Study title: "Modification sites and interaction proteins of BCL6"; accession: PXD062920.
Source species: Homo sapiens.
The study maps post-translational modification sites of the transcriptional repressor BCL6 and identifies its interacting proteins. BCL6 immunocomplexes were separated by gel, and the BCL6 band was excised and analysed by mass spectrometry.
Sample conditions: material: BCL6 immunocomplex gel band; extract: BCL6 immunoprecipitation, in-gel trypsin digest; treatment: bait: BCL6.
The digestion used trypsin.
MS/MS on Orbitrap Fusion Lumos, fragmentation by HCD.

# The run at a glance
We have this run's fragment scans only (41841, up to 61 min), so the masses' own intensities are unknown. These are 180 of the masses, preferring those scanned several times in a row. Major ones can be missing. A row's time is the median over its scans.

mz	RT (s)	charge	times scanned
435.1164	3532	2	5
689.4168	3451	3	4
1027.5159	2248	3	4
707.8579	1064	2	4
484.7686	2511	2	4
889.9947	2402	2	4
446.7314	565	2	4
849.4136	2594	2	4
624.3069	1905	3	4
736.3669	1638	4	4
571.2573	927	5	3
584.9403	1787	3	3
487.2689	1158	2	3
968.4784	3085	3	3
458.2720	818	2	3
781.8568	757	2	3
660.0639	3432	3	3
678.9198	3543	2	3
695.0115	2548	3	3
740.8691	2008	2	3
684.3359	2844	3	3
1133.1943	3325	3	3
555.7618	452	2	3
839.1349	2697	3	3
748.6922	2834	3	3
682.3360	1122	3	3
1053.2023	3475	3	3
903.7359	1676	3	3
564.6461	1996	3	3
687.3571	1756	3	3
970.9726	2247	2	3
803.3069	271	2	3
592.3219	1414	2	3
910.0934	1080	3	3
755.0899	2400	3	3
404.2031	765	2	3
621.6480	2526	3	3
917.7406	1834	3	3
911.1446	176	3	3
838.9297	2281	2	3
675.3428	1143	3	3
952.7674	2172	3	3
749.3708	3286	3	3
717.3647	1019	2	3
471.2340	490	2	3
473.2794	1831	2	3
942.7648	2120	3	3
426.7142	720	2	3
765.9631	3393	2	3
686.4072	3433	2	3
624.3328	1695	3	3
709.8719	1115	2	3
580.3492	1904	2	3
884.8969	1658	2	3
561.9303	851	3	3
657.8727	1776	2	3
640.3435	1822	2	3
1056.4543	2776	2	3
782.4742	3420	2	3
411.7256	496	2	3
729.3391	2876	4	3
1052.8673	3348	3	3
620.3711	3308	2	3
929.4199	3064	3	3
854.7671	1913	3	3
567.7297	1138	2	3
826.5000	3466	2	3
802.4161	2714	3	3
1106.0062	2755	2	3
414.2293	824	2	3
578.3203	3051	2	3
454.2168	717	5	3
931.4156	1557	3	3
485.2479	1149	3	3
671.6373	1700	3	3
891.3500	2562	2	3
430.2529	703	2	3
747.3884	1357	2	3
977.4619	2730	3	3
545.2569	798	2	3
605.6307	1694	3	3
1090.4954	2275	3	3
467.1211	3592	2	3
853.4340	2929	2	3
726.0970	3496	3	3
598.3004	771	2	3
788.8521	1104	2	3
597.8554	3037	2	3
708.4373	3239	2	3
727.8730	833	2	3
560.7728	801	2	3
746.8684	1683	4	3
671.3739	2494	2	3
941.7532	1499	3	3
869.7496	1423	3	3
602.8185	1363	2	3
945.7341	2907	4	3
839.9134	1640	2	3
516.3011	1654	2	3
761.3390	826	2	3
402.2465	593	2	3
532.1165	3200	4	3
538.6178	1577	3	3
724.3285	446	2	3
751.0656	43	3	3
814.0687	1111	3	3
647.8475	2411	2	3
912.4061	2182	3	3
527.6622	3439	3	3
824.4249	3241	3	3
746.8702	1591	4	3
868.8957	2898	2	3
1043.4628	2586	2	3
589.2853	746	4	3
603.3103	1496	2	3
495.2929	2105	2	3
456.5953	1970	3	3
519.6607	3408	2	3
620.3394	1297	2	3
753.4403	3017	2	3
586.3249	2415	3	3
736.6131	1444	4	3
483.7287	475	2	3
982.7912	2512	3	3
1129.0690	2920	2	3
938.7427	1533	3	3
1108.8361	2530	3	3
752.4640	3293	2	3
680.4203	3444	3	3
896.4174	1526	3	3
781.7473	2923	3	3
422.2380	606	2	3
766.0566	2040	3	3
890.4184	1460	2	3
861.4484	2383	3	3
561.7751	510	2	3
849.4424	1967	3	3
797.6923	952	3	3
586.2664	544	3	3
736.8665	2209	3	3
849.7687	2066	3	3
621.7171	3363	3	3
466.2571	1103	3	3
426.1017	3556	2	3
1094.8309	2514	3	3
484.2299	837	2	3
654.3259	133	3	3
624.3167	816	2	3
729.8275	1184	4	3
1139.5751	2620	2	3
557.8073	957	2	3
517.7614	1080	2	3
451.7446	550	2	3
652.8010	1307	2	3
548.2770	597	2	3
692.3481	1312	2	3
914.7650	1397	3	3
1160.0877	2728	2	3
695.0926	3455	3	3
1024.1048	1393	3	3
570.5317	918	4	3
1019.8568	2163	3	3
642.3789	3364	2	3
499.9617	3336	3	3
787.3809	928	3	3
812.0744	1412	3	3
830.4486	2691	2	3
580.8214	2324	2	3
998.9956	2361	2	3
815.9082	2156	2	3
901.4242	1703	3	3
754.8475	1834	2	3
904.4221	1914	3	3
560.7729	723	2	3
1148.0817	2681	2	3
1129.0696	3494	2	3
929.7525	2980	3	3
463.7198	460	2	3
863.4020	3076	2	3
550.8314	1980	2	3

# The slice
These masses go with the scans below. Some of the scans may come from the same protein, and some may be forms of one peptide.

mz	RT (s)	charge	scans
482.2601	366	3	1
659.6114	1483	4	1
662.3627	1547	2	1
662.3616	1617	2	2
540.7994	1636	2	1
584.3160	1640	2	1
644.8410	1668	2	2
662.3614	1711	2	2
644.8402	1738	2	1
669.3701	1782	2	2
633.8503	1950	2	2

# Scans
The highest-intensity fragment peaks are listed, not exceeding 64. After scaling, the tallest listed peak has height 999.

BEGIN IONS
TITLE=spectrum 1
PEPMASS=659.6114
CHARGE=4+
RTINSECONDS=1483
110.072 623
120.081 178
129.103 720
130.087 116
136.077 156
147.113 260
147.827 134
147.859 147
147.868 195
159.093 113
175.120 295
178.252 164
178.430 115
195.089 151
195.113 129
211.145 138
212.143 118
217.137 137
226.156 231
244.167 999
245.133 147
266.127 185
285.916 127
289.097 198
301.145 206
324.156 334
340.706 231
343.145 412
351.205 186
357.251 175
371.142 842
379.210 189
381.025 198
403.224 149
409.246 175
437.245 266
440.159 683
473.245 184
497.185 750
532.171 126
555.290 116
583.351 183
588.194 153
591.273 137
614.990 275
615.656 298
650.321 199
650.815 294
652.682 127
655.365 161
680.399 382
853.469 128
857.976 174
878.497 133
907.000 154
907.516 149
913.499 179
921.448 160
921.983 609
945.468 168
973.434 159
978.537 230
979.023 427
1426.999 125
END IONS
Fragment annotation: y1 +K = 147.113, y2 +P = 244.167, y3 +L = 357.251, y5 +PE = 583.351, y6 +P = 680.399, y6²⁺ = 340.706, y16²⁺ = 907.000, b2 +HG = 195.089, b3 +A = 266.127, b4 +I = 379.210, b17²⁺ = 921.983, b17³⁺ = 614.990, b18²⁺ +L = 978.537, b18³⁺ = 652.682, y1-H2O = 129.103, y1-NH3 = 130.087, y2-H2O = 226.156, b8-H2O²⁺ = 403.224, p-NH3⁴⁺ = 655.365, int PPE = 324.156, int LPPE = 437.245, Imm-H = 110.072, Imm-Y = 136.077
Possible identities:
* HGAITNTKVQYRVSATDLPPELPK (90%)

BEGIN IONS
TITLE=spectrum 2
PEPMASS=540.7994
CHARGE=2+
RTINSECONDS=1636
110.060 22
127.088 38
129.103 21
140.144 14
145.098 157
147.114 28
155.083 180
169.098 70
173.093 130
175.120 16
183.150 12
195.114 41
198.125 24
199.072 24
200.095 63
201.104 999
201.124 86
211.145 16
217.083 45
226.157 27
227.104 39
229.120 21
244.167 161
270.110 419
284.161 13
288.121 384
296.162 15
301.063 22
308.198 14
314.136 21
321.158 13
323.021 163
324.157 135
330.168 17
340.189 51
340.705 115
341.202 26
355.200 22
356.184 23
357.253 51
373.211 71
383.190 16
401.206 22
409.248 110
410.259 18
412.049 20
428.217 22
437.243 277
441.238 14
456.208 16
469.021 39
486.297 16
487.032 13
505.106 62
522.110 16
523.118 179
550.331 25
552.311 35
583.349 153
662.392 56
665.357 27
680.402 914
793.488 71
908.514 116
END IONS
Relative to scan 1, the neutral mass is about 1554.83 Da lighter. Shared peaks include that scan's y1, y2, y3, y5, y6 and y6²⁺.
Fragment annotation: y1 +K = 147.114, y2 +P = 244.167, y3 +L = 357.253, y4 +E = 486.297, y5 +P = 583.349, y6 +P = 680.402, y6²⁺ = 340.705, y7 +L = 793.488, y8 +D = 908.514, b2 +AT = 173.093, b3 +D = 288.121, b4 +L = 401.206, y1-H2O = 129.103, y2-H2O = 226.157, y6-H2O = 662.392, b2-H2O = 155.083, b3-H2O = 270.110, a2 = 145.098, a4 = 373.211, int LP-CO = 183.150, int PP = 195.114, int TD-H2O = 199.072, int DL-CO = 201.124, int LP = 211.145, int TD = 217.083, int PE = 227.104, int DL = 229.120, int LPP = 308.198, int PPE = 324.157, int TDL = 330.168, int PEL = 340.189, int LPPE = 437.243
Possible identities:
* ATDLPPELPK (99%)

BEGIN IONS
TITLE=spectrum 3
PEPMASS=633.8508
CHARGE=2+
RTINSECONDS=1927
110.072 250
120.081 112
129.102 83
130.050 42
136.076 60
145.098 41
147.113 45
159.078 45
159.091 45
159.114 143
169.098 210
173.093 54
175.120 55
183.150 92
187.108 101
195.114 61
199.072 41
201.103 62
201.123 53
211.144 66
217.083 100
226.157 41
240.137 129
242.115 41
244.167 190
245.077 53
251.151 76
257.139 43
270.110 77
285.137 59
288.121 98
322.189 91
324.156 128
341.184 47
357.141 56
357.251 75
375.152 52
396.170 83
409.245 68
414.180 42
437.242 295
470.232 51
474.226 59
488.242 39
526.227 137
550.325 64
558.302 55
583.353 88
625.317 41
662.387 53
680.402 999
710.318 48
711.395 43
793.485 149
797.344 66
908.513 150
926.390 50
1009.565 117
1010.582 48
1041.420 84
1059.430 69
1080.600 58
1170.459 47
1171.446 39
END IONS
Against scan 2, the neutral mass is about 186.10 Da heavier. The peaks in common include scan 2's y1, y2, y3, y5, y6, y7 and y8. Shifted by that mass: that scan's b3 to 474.226 (b5 here).
Fragment annotation: y1 +K = 147.113, y2 +P = 244.167, y3 +L = 357.251, y5 +PE = 583.353, y6 +P = 680.402, y7 +L = 793.485, y8 +D = 908.513, y9 +T = 1009.565, y10 +A = 1080.600, b2 +VS = 187.108, b5 +ATD = 474.226, y1-H2O = 129.102, y2-H2O = 226.157, y6-H2O = 662.387, b2-H2O = 169.098, b3-H2O = 240.137, b4-H2O = 341.184, a2 = 159.114, int AT-CO = 145.098, int SA = 159.078, int AT = 173.093, int LP-CO = 183.150, int PP = 195.114, int TD-H2O = 199.072, int LP = 211.144, int TD = 217.083, int ATD-H2O = 270.110, int ATD = 288.121, int PPE = 324.156, int SATD = 375.152, int LPPE = 437.242
Possible identities:
* VSATDLPPELPK (99%)

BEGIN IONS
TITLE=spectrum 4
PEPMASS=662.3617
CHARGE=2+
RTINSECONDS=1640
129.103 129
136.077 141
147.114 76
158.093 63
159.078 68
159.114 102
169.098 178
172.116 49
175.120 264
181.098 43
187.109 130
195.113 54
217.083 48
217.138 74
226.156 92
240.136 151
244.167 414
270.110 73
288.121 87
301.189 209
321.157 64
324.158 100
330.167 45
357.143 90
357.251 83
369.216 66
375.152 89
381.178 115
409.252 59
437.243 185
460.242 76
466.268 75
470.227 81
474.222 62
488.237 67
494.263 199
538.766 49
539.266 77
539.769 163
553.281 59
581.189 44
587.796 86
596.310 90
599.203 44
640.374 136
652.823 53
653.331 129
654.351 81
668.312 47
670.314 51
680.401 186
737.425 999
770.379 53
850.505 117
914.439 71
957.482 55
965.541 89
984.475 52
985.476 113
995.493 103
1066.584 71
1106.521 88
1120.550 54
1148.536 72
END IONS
Relative to scan 3, this peptide measures about 57.02 Da heavier. Recurring here: scan 3's b2, b5, y1, y2 and y3. Moved by the same mass: that scan's y5 to 640.374, y6 to 737.425, y7 to 850.505, y8 to 965.541, y9 to 1066.584.
Fragment annotation: y1 +K = 147.114, y2 +P = 244.167, y3 +L = 357.251, y5 +PE[Carbamidomethyl] = 640.374, y6 +P = 737.425, y6²⁺ = 369.216, y7 +L = 850.505, y8 +D = 965.541, y9 +T = 1066.584, b2 +VS = 187.109, b5 +ATD = 474.222, y1-H2O = 129.103, y2-H2O = 226.156, b2-H2O = 169.098, b3-H2O = 240.136, a2 = 159.114, int ATD-H2O = 270.110, int ATD = 288.121, int TDL = 330.167, int SATD = 375.152, int PPE[Carbamidomethyl] = 381.178, int LPPE[Carbamidomethyl] = 494.263
Possible identities:
* VSATDLPPE[Carbamidomethyl]LPK (75%)

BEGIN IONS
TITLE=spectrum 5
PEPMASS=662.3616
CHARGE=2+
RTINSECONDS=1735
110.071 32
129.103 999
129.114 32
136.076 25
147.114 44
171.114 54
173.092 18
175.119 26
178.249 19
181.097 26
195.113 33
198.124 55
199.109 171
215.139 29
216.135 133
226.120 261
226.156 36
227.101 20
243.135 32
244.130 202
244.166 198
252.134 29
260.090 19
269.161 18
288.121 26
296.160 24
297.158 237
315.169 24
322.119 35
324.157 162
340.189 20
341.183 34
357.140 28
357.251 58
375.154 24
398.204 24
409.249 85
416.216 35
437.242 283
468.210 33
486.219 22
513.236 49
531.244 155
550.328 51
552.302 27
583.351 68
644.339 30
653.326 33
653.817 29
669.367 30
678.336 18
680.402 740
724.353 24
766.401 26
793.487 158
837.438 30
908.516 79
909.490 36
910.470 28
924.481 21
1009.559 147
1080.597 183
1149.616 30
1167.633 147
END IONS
Compared with scan 3, this peptide measures about 57.02 Da heavier. The peaks in common include that scan's y2, y3, y5, y6, y7, y8, y9 and y10. Moved by the same mass: scan 3's b2 to 244.130, b5 to 531.244.
Fragment annotation: y1 +K = 147.114, y2 +P = 244.166, y3 +L = 357.251, y5 +PE = 583.351, y6 +P = 680.402, y7 +L = 793.487, y8 +D = 908.516, y9 +T = 1009.559, y10 +A = 1080.597, y11 +S = 1167.633, b2 +[Carbamidomethyl]-VS = 244.130, b3 +A = 315.169, b4 +T = 416.216, b5 +D = 531.244, b6 +L = 644.339, y2-H2O = 226.156, y11-H2O = 1149.616, b2-H2O = 226.120, b3-H2O = 297.158, b4-H2O = 398.204, b5-H2O = 513.236, a1 = 129.103, a2 = 216.135, int AT = 173.092, int PP = 195.113, int EL-CO = 215.139, int EL = 243.135, int ATD = 288.121, int PPE = 324.157, int PEL = 340.189, int SATD = 375.154, int LPPE = 437.242
Possible identities:
* [Carbamidomethyl]-VSATDLPPELPK (85%)

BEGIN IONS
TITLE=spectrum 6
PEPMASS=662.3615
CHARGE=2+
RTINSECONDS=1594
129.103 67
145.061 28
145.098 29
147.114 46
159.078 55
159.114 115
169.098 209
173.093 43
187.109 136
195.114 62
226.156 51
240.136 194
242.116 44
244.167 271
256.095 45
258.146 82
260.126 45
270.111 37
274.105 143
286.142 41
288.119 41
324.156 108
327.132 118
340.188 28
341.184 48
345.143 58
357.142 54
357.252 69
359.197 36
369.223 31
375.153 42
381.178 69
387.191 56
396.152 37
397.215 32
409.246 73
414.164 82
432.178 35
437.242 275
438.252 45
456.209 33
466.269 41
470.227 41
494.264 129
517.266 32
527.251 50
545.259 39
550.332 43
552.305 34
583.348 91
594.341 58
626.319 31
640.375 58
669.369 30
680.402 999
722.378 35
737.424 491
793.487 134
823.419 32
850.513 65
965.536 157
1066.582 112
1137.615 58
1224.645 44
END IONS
The same precursor as scan 5, but 2 min earlier. A modification may sit on another residue here, which would move the fragments between the two sites. Recurring here: scan 5's y1, y2, y3, y5, y6 and y7.
Fragment annotation: y1 +K = 147.114, y2 +P = 244.167, y3 +L = 357.252, y5 +PE = 583.348, y6 +P = 680.402, y7 +L = 793.487, y8 +D[Carbamidomethyl] = 965.536, y9 +T = 1066.582, y10 +A = 1137.615, y11 +S = 1224.645, b2 +VS = 187.109, b3 +A = 258.146, b4 +T = 359.197, y1-H2O = 129.103, y2-H2O = 226.156, b2-H2O = 169.098, b3-H2O = 240.136, b4-H2O = 341.184, b6-H2O = 626.319, a2 = 159.114, int AT-CO = 145.098, int SA = 159.078, int AT = 173.093, int PP = 195.114, int SAT-H2O = 242.116, int TD[Carbamidomethyl]-H2O = 256.095, int SAT = 260.126, int TD[Carbamidomethyl] = 274.105, int D[Carbamidomethyl]L = 286.142, int PPE = 324.156, int ATD[Carbamidomethyl]-H2O = 327.132, int PEL = 340.188, int ATD[Carbamidomethyl] = 345.143, int TD[Carbamidomethyl]L = 387.191, int SATD[Carbamidomethyl] = 432.178, int LPPE = 437.242
Possible identities:
* VSATD[Carbamidomethyl]LPPELPK (65%)
* VSATDLPPE[Carbamidomethyl]LPK (10%)

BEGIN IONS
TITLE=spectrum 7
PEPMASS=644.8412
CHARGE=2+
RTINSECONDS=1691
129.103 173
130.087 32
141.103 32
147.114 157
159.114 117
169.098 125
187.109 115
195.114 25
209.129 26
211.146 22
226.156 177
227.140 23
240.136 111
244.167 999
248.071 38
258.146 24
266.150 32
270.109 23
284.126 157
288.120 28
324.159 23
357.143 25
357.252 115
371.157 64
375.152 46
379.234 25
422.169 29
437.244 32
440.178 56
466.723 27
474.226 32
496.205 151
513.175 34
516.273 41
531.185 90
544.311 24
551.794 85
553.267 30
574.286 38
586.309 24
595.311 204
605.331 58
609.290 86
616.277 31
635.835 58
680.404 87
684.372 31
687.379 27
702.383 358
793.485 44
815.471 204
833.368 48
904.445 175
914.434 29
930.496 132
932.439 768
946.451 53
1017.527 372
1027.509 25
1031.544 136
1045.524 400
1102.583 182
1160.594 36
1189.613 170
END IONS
Relative to scan 3, the neutral mass is about 21.98 Da heavier. Recurring here: that scan's b2, b5, y1, y2 and y3. Shifted by that mass: that scan's y5 to 605.331, y6 to 702.383, y7 to 815.471, y8 to 930.496, y9 to 1031.544.
Fragment annotation: y1 +K = 147.114, y2 +P = 244.167, y3 +L = 357.252, y5 +PE[Cation:Na] = 605.331, y6 +P = 702.383, y7 +L = 815.471, y8 +D = 930.496, y9 +T = 1031.544, y9²⁺ = 516.273, y10 +A = 1102.583, y10²⁺ = 551.794, y11 +S = 1189.613, y11²⁺ = 595.311, b2 +VS = 187.109, b3 +A = 258.146, b5 +TD = 474.226, b9 = 932.439, b10 +L = 1045.524, y1-H2O = 129.103, y1-NH3 = 130.087, y2-H2O = 226.156, y2-NH3 = 227.140, y6-H2O = 684.372, y11-H2O²⁺ = 586.309, b2-H2O = 169.098, b3-H2O = 240.136, b9-H2O = 914.434, b10-H2O = 1027.509, a2 = 159.114, a9 = 904.445, a10 = 1017.527, p-H2O²⁺ = 635.835, int PP = 195.114, int LP = 211.146, int ATD-H2O = 270.109, int ATD = 288.120, int SATD = 375.152
Possible identities:
* VSATDLPPELPK with a sodium ion in place of a proton (+21.982 Da); the site is not settled (90%)

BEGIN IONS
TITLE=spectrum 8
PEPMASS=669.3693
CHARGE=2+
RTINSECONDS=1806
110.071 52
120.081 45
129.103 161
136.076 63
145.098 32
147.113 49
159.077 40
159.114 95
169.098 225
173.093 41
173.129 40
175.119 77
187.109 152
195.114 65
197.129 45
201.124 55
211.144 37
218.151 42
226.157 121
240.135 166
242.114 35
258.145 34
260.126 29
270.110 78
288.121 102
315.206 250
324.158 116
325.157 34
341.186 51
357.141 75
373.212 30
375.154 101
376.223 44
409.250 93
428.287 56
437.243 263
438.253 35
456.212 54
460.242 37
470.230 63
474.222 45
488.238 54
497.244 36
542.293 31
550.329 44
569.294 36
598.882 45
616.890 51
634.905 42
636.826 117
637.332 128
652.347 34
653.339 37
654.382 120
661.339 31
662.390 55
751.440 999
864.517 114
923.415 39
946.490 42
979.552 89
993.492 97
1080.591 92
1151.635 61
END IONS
Relative to scan 3, this peptide measures about 71.04 Da heavier. Shared peaks include scan 3's b2 and b5. Moved by the same mass: scan 3's y1 to 218.151 (y2 here), y2 to 315.206 (y3 here), y3 to 428.287 (y4 here), y5 to 654.382 (y6 here), y6 to 751.440 (y7 here).
Fragment annotation: y2 +KA = 218.151, y3 +P = 315.206, y4 +L = 428.287, y6 +PE = 654.382, y7 +P = 751.440, y7²⁺ = 376.223, y8 +L = 864.517, y9 +D = 979.552, y10 +T = 1080.591, y11 +A = 1151.635, b2 +VS = 187.109, b3 +A = 258.145, b5 +TD = 474.222, y2-NH3 = 201.124, b2-H2O = 169.098, b3-H2O = 240.135, b4-H2O = 341.186, b5-H2O = 456.212, b6-H2O = 569.294, a2 = 159.114, int AT-CO = 145.098, int SA = 159.077, int AT = 173.093, int PP = 195.114, int LP = 211.144, int PK = 226.157, int SAT-H2O = 242.114, int SAT = 260.126, int ATD-H2O = 270.110, int ATD = 288.121, int PPE = 324.158, int SATD = 375.154, int LPPE = 437.243, int PPELPK = 662.390
Possible identities:
* VSATDLPPELPKA (99%)

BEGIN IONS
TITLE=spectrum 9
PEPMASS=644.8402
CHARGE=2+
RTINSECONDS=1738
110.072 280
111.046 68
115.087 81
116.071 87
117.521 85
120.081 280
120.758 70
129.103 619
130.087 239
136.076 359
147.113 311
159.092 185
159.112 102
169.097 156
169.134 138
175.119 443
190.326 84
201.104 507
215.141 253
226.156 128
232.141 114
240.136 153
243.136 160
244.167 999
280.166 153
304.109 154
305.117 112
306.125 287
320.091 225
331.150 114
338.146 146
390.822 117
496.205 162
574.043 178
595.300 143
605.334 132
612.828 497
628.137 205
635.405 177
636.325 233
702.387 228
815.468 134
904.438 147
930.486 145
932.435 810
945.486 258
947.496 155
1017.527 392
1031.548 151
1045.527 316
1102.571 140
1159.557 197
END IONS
Same precursor as scan 7. The peaks in common include that scan's y2, y5, y6, y7, y8, y9, y10 and y11²⁺.
Fragment annotation: y1 +K = 147.113, y2 +P = 244.167, y5 +PE[Cation:Na]L = 605.334, y6 +P = 702.387, y7 +L = 815.468, y8 +D = 930.486, y9 +T = 1031.548, y10 +A = 1102.571, y11²⁺ +S = 595.300, b9 = 932.435, b10 +L = 1045.527, y1-H2O = 129.103, y1-NH3 = 130.087, y2-H2O = 226.156, b2-H2O = 169.097, b3-H2O = 240.136, a2 = 159.112, a9 = 904.438, a10 = 1017.527, p-NH3²⁺ = 636.325
Possible identities:
* VSATDLPPELPK plus a sodium ion in place of a proton (+21.982 Da), site not determined (90%)

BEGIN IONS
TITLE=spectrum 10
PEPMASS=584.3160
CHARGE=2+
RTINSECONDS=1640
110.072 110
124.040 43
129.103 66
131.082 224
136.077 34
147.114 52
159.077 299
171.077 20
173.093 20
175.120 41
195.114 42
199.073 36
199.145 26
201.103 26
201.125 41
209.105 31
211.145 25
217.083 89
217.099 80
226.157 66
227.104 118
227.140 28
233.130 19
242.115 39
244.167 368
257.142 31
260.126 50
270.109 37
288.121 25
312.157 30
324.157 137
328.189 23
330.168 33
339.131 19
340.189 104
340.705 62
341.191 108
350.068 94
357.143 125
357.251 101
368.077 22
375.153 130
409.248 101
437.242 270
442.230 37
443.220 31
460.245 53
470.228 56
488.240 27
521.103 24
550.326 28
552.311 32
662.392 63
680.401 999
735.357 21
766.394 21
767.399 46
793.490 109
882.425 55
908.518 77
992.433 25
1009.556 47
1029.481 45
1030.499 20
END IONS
Compared with scan 2, this peptide measures about 87.03 Da heavier. The peaks in common include that scan's y1, y2, y3, y6, y6²⁺, y7 and y8. Moved by the same mass: scan 2's b2 to 260.126 (b3 here), b3 to 375.153 (b4 here), b4 to 488.240 (b5 here).
Fragment annotation: y1 +K = 147.114, y2 +P = 244.167, y3 +L = 357.251, y6 +PPE = 680.401, y6²⁺ = 340.705, y7 +L = 793.490, y8 +D = 908.518, y9 +T = 1009.556, b2 +SA = 159.077, b3 +T = 260.126, b4 +D = 375.153, b5 +L = 488.240, y1-H2O = 129.103, y2-H2O = 226.157, y2-NH3 = 227.140, y6-H2O = 662.392, b3-H2O = 242.115, b4-H2O = 357.143, b5-H2O = 470.228, a2 = 131.082, a5 = 460.245, int AT = 173.093, int PP = 195.114, int TD-H2O = 199.073, int LP = 211.145, int TD = 217.083, int PE = 227.104, int ATD-H2O = 270.109, int ATD = 288.121, int TDL-H2O = 312.157, int PPE = 324.157, int TDL = 330.168, int PEL = 340.189, int LPPE = 437.242
Possible identities:
* SATDLPPELPK (99%)

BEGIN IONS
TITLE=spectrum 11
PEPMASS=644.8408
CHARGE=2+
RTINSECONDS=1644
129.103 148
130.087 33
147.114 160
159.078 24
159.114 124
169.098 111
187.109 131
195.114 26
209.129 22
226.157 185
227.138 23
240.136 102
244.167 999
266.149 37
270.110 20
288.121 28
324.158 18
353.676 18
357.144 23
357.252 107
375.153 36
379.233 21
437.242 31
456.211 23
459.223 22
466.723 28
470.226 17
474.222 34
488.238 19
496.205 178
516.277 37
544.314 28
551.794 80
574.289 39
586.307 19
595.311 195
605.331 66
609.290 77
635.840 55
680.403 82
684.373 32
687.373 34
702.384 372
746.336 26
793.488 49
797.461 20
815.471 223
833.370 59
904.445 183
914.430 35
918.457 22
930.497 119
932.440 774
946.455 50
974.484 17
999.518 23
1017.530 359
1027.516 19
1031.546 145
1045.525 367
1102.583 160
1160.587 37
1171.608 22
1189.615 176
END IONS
Same precursor as scan 7. A modification may sit on another residue here, which would move the fragments between the two sites. Recurring here: scan 7's y3, y8, y9, y9²⁺, y10, y10²⁺, y11 and y11²⁺.
Fragment annotation: y1 +K = 147.114, y2 +P = 244.167, y3 +L = 357.252, y6 +PPE = 680.403, y7 +L = 793.488, y8 +D[Cation:Na] = 930.497, y9 +T = 1031.546, y9²⁺ = 516.277, y10 +A = 1102.583, y10²⁺ = 551.794, y11 +S = 1189.615, y11²⁺ = 595.311, b2 +VS = 187.109, b5 +ATD[Cation:Na] = 496.205, b6 +L = 609.290, b9 +PPE = 932.440, b10 +L = 1045.525, y1-H2O = 129.103, y1-NH3 = 130.087, y2-H2O = 226.157, y2-NH3 = 227.138, y11-H2O = 1171.608, y11-H2O²⁺ = 586.307, b2-H2O = 169.098, b3-H2O = 240.136, b9-H2O = 914.430, b10-H2O = 1027.516, a2 = 159.114, a9 = 904.445, a10 = 1017.530, p-H2O²⁺ = 635.840, int SA = 159.078, int PP = 195.114, int PPE = 324.158, int LPPE = 437.242
Possible identities:
* VSATDLPPELPK + a sodium ion in place of a proton (+21.982 Da) (site open) (90%)

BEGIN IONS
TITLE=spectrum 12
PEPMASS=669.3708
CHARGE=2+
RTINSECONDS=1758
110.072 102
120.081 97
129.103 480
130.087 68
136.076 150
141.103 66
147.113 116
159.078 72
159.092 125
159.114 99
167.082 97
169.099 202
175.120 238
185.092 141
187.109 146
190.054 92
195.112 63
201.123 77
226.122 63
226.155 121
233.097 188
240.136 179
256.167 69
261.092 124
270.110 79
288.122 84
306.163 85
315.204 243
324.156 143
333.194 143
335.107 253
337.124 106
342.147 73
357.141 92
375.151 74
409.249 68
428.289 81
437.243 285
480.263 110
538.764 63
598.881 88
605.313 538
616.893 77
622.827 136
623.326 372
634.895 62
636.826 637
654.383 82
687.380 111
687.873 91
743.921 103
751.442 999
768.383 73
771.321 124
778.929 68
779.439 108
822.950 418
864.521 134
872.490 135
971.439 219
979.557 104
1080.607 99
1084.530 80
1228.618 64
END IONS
Same precursor as scan 8. Shared peaks include that scan's b2, y3, y4, y6, y7, y8, y9 and y10.
Fragment annotation: y3 +PKA = 315.204, y4 +L = 428.289, y6 +PE = 654.383, y7 +P = 751.442, y8 +L = 864.521, y9 +D = 979.557, y10 +T = 1080.607, b2 +VS = 187.109, y2-NH3 = 201.123, b2-H2O = 169.099, b3-H2O = 240.136, a2 = 159.114, int ATD-H2O = 270.110, int ATD = 288.122, int PPE = 324.156, int SATD = 375.151, int LPPE = 437.243
Possible identities:
* VSATDLPPELPKA (99%)

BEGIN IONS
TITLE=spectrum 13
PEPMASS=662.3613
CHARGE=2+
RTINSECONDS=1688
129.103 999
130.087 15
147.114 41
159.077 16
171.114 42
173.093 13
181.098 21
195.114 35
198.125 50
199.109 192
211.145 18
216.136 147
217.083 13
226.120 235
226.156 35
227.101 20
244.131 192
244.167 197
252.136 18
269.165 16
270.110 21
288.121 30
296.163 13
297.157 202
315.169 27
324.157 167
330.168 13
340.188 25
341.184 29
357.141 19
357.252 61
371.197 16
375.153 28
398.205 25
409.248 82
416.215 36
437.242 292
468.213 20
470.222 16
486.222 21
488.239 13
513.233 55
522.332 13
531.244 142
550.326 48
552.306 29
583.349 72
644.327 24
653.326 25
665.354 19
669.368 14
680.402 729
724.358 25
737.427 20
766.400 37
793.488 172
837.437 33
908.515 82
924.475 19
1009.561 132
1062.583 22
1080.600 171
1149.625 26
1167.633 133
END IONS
The same precursor as scan 5. The peaks in common include scan 5's y3, y5, y6, y7, y8, y9, y10 and y11.
Fragment annotation: y1 +K = 147.114, y2 +P = 244.167, y3 +L = 357.252, y5 +PE = 583.349, y6 +P = 680.402, y7 +L = 793.488, y8 +D = 908.515, y9 +T = 1009.561, y10 +A = 1080.600, y11 +S = 1167.633, b2 +[Carbamidomethyl]-VS = 244.131, b3 +A = 315.169, b4 +T = 416.215, b5 +D = 531.244, b6 +L = 644.327, y1-NH3 = 130.087, y2-H2O = 226.156, y10-H2O = 1062.583, y11-H2O = 1149.625, b2-H2O = 226.120, b3-H2O = 297.157, b4-H2O = 398.205, b5-H2O = 513.233, a1 = 129.103, a2 = 216.136, int SA = 159.077, int AT = 173.093, int PP = 195.114, int LP = 211.145, int TD = 217.083, int ATD-H2O = 270.110, int ATD = 288.121, int PPE = 324.157, int TDL = 330.168, int PEL = 340.188, int SATD = 375.153, int LPPE = 437.242
Possible identities:
* [Carbamidomethyl]-VSATDLPPELPK (80%)

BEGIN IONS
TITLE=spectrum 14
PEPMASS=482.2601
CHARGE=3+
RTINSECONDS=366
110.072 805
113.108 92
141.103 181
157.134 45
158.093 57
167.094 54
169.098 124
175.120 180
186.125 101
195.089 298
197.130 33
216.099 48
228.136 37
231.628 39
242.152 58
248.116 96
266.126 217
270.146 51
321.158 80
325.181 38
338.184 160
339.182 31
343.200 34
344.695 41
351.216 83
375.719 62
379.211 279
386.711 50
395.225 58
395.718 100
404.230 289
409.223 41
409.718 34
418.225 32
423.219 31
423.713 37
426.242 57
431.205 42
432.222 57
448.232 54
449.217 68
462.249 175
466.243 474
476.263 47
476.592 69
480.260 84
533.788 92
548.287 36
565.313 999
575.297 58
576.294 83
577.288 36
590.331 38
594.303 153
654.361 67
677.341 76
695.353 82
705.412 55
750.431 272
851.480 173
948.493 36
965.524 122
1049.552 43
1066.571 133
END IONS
Against scan 1, the neutral mass is about 1190.66 Da lighter. Recurring here: that scan's b2, b3 and b4.
Fragment annotation: y1 +R = 175.120, y2 +Y = 338.184, y3 +Q = 466.243, y4 +V = 565.313, y5 +K[Carbamidomethyl] = 750.431, y5²⁺ = 375.719, y6 +T = 851.480, y6²⁺ = 426.242, y7 +N = 965.524, y8 +T = 1066.571, y8²⁺ = 533.788, y9²⁺ +I = 590.331, y11²⁺ +GA = 654.361, b2 +HG = 195.089, b3 +A = 266.126, b4 +I = 379.211, b5 +T = 480.260, b6 +N = 594.303, b7 +T = 695.353, y1-NH3 = 158.093, y2-NH3 = 321.158, y3-H2O = 448.232, y3-NH3 = 449.217, y4-NH3 = 548.287, y7-NH3 = 948.493, y8-NH3 = 1049.552, b3-H2O = 248.116, b5-H2O = 462.249, b5-H2O²⁺ = 231.628, b6-H2O = 576.294, b7-H2O = 677.341, b8-NH3²⁺ = 432.222, a2 = 167.094, a4 = 351.216, p-H2O³⁺ = 476.263, p-NH3³⁺ = 476.592, int TN = 216.099, int VQ = 228.136, int GAI = 242.152, int GAIT = 343.200, Imm-H = 110.072
Possible identities:
* HGAITNTK[Carbamidomethyl]VQYR (90%)

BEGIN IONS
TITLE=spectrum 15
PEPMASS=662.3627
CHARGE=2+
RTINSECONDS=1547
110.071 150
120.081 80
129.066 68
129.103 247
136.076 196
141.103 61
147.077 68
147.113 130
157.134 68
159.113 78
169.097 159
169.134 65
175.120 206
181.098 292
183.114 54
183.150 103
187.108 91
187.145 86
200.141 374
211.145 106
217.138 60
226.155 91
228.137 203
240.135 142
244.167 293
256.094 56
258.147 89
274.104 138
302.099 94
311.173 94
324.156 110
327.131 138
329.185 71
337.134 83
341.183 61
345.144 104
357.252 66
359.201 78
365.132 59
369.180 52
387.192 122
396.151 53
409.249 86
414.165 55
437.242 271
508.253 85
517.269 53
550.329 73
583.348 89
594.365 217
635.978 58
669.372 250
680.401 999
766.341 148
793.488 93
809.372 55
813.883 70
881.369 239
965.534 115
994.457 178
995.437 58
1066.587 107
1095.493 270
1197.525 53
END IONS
The same precursor as scan 5, but 3 min earlier. A modification may sit on another residue here, which would move the fragments between the two sites. The peaks in common include scan 5's y1, y2, y3, y5, y6 and y7.
Fragment annotation: y1 +K = 147.113, y2 +P = 244.167, y3 +L = 357.252, y5 +PE = 583.348, y6 +P = 680.401, y7 +L = 793.488, y8 +D[Carbamidomethyl] = 965.534, y9 +T = 1066.587, b2 +VS = 187.108, b3 +A = 258.147, b4 +T = 359.201, y1-H2O = 129.103, y2-H2O = 226.155, b2-H2O = 169.097, b3-H2O = 240.135, b4-H2O = 341.183, a2 = 159.113, int PPE = 324.156, int ATD[Carbamidomethyl]-H2O = 327.131, int ATD[Carbamidomethyl] = 345.144, int TD[Carbamidomethyl]L-H2O = 369.180, int TD[Carbamidomethyl]L = 387.192, int LPPE = 437.242
Possible identities:
* VSATD[Carbamidomethyl]LPPELPK (90%)

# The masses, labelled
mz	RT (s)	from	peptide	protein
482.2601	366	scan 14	HGAITNTK[Carbamidomethyl]VQYR	BCL6
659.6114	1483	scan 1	HGAITNTKVQYRVSATDLPPELPK	BCL6
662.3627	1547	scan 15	VSATD[Carbamidomethyl]LPPELPK	BCL6
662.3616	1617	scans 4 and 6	VSATDLPPE[Carbamidomethyl]LPK (uncertain)	BCL6, if the peptide is right
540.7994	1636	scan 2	ATDLPPELPK	BCL6
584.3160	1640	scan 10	SATDLPPELPK	BCL6
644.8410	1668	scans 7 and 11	VSATDLPPELPK + a sodium ion in place of a proton (+21.982 Da) (site open)	BCL6
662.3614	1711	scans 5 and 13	[Carbamidomethyl]-VSATDLPPELPK	BCL6
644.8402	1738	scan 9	VSATDLPPELPK with a sodium ion in place of a proton (+21.982 Da); the site is not settled	BCL6
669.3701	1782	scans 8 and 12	VSATDLPPELPKA	BCL6
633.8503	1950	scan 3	VSATDLPPELPK	BCL6

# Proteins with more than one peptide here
- Scans 1, 2, 3, 5, 7, 8, 9, 10, 11, 12, 14 and 15: 6 peptides of B-cell lymphoma 6 protein (BCL6, P41182). These scans cover residues 681-705 of its 706 residues. Scans 4, 6 and 13 may belong here too.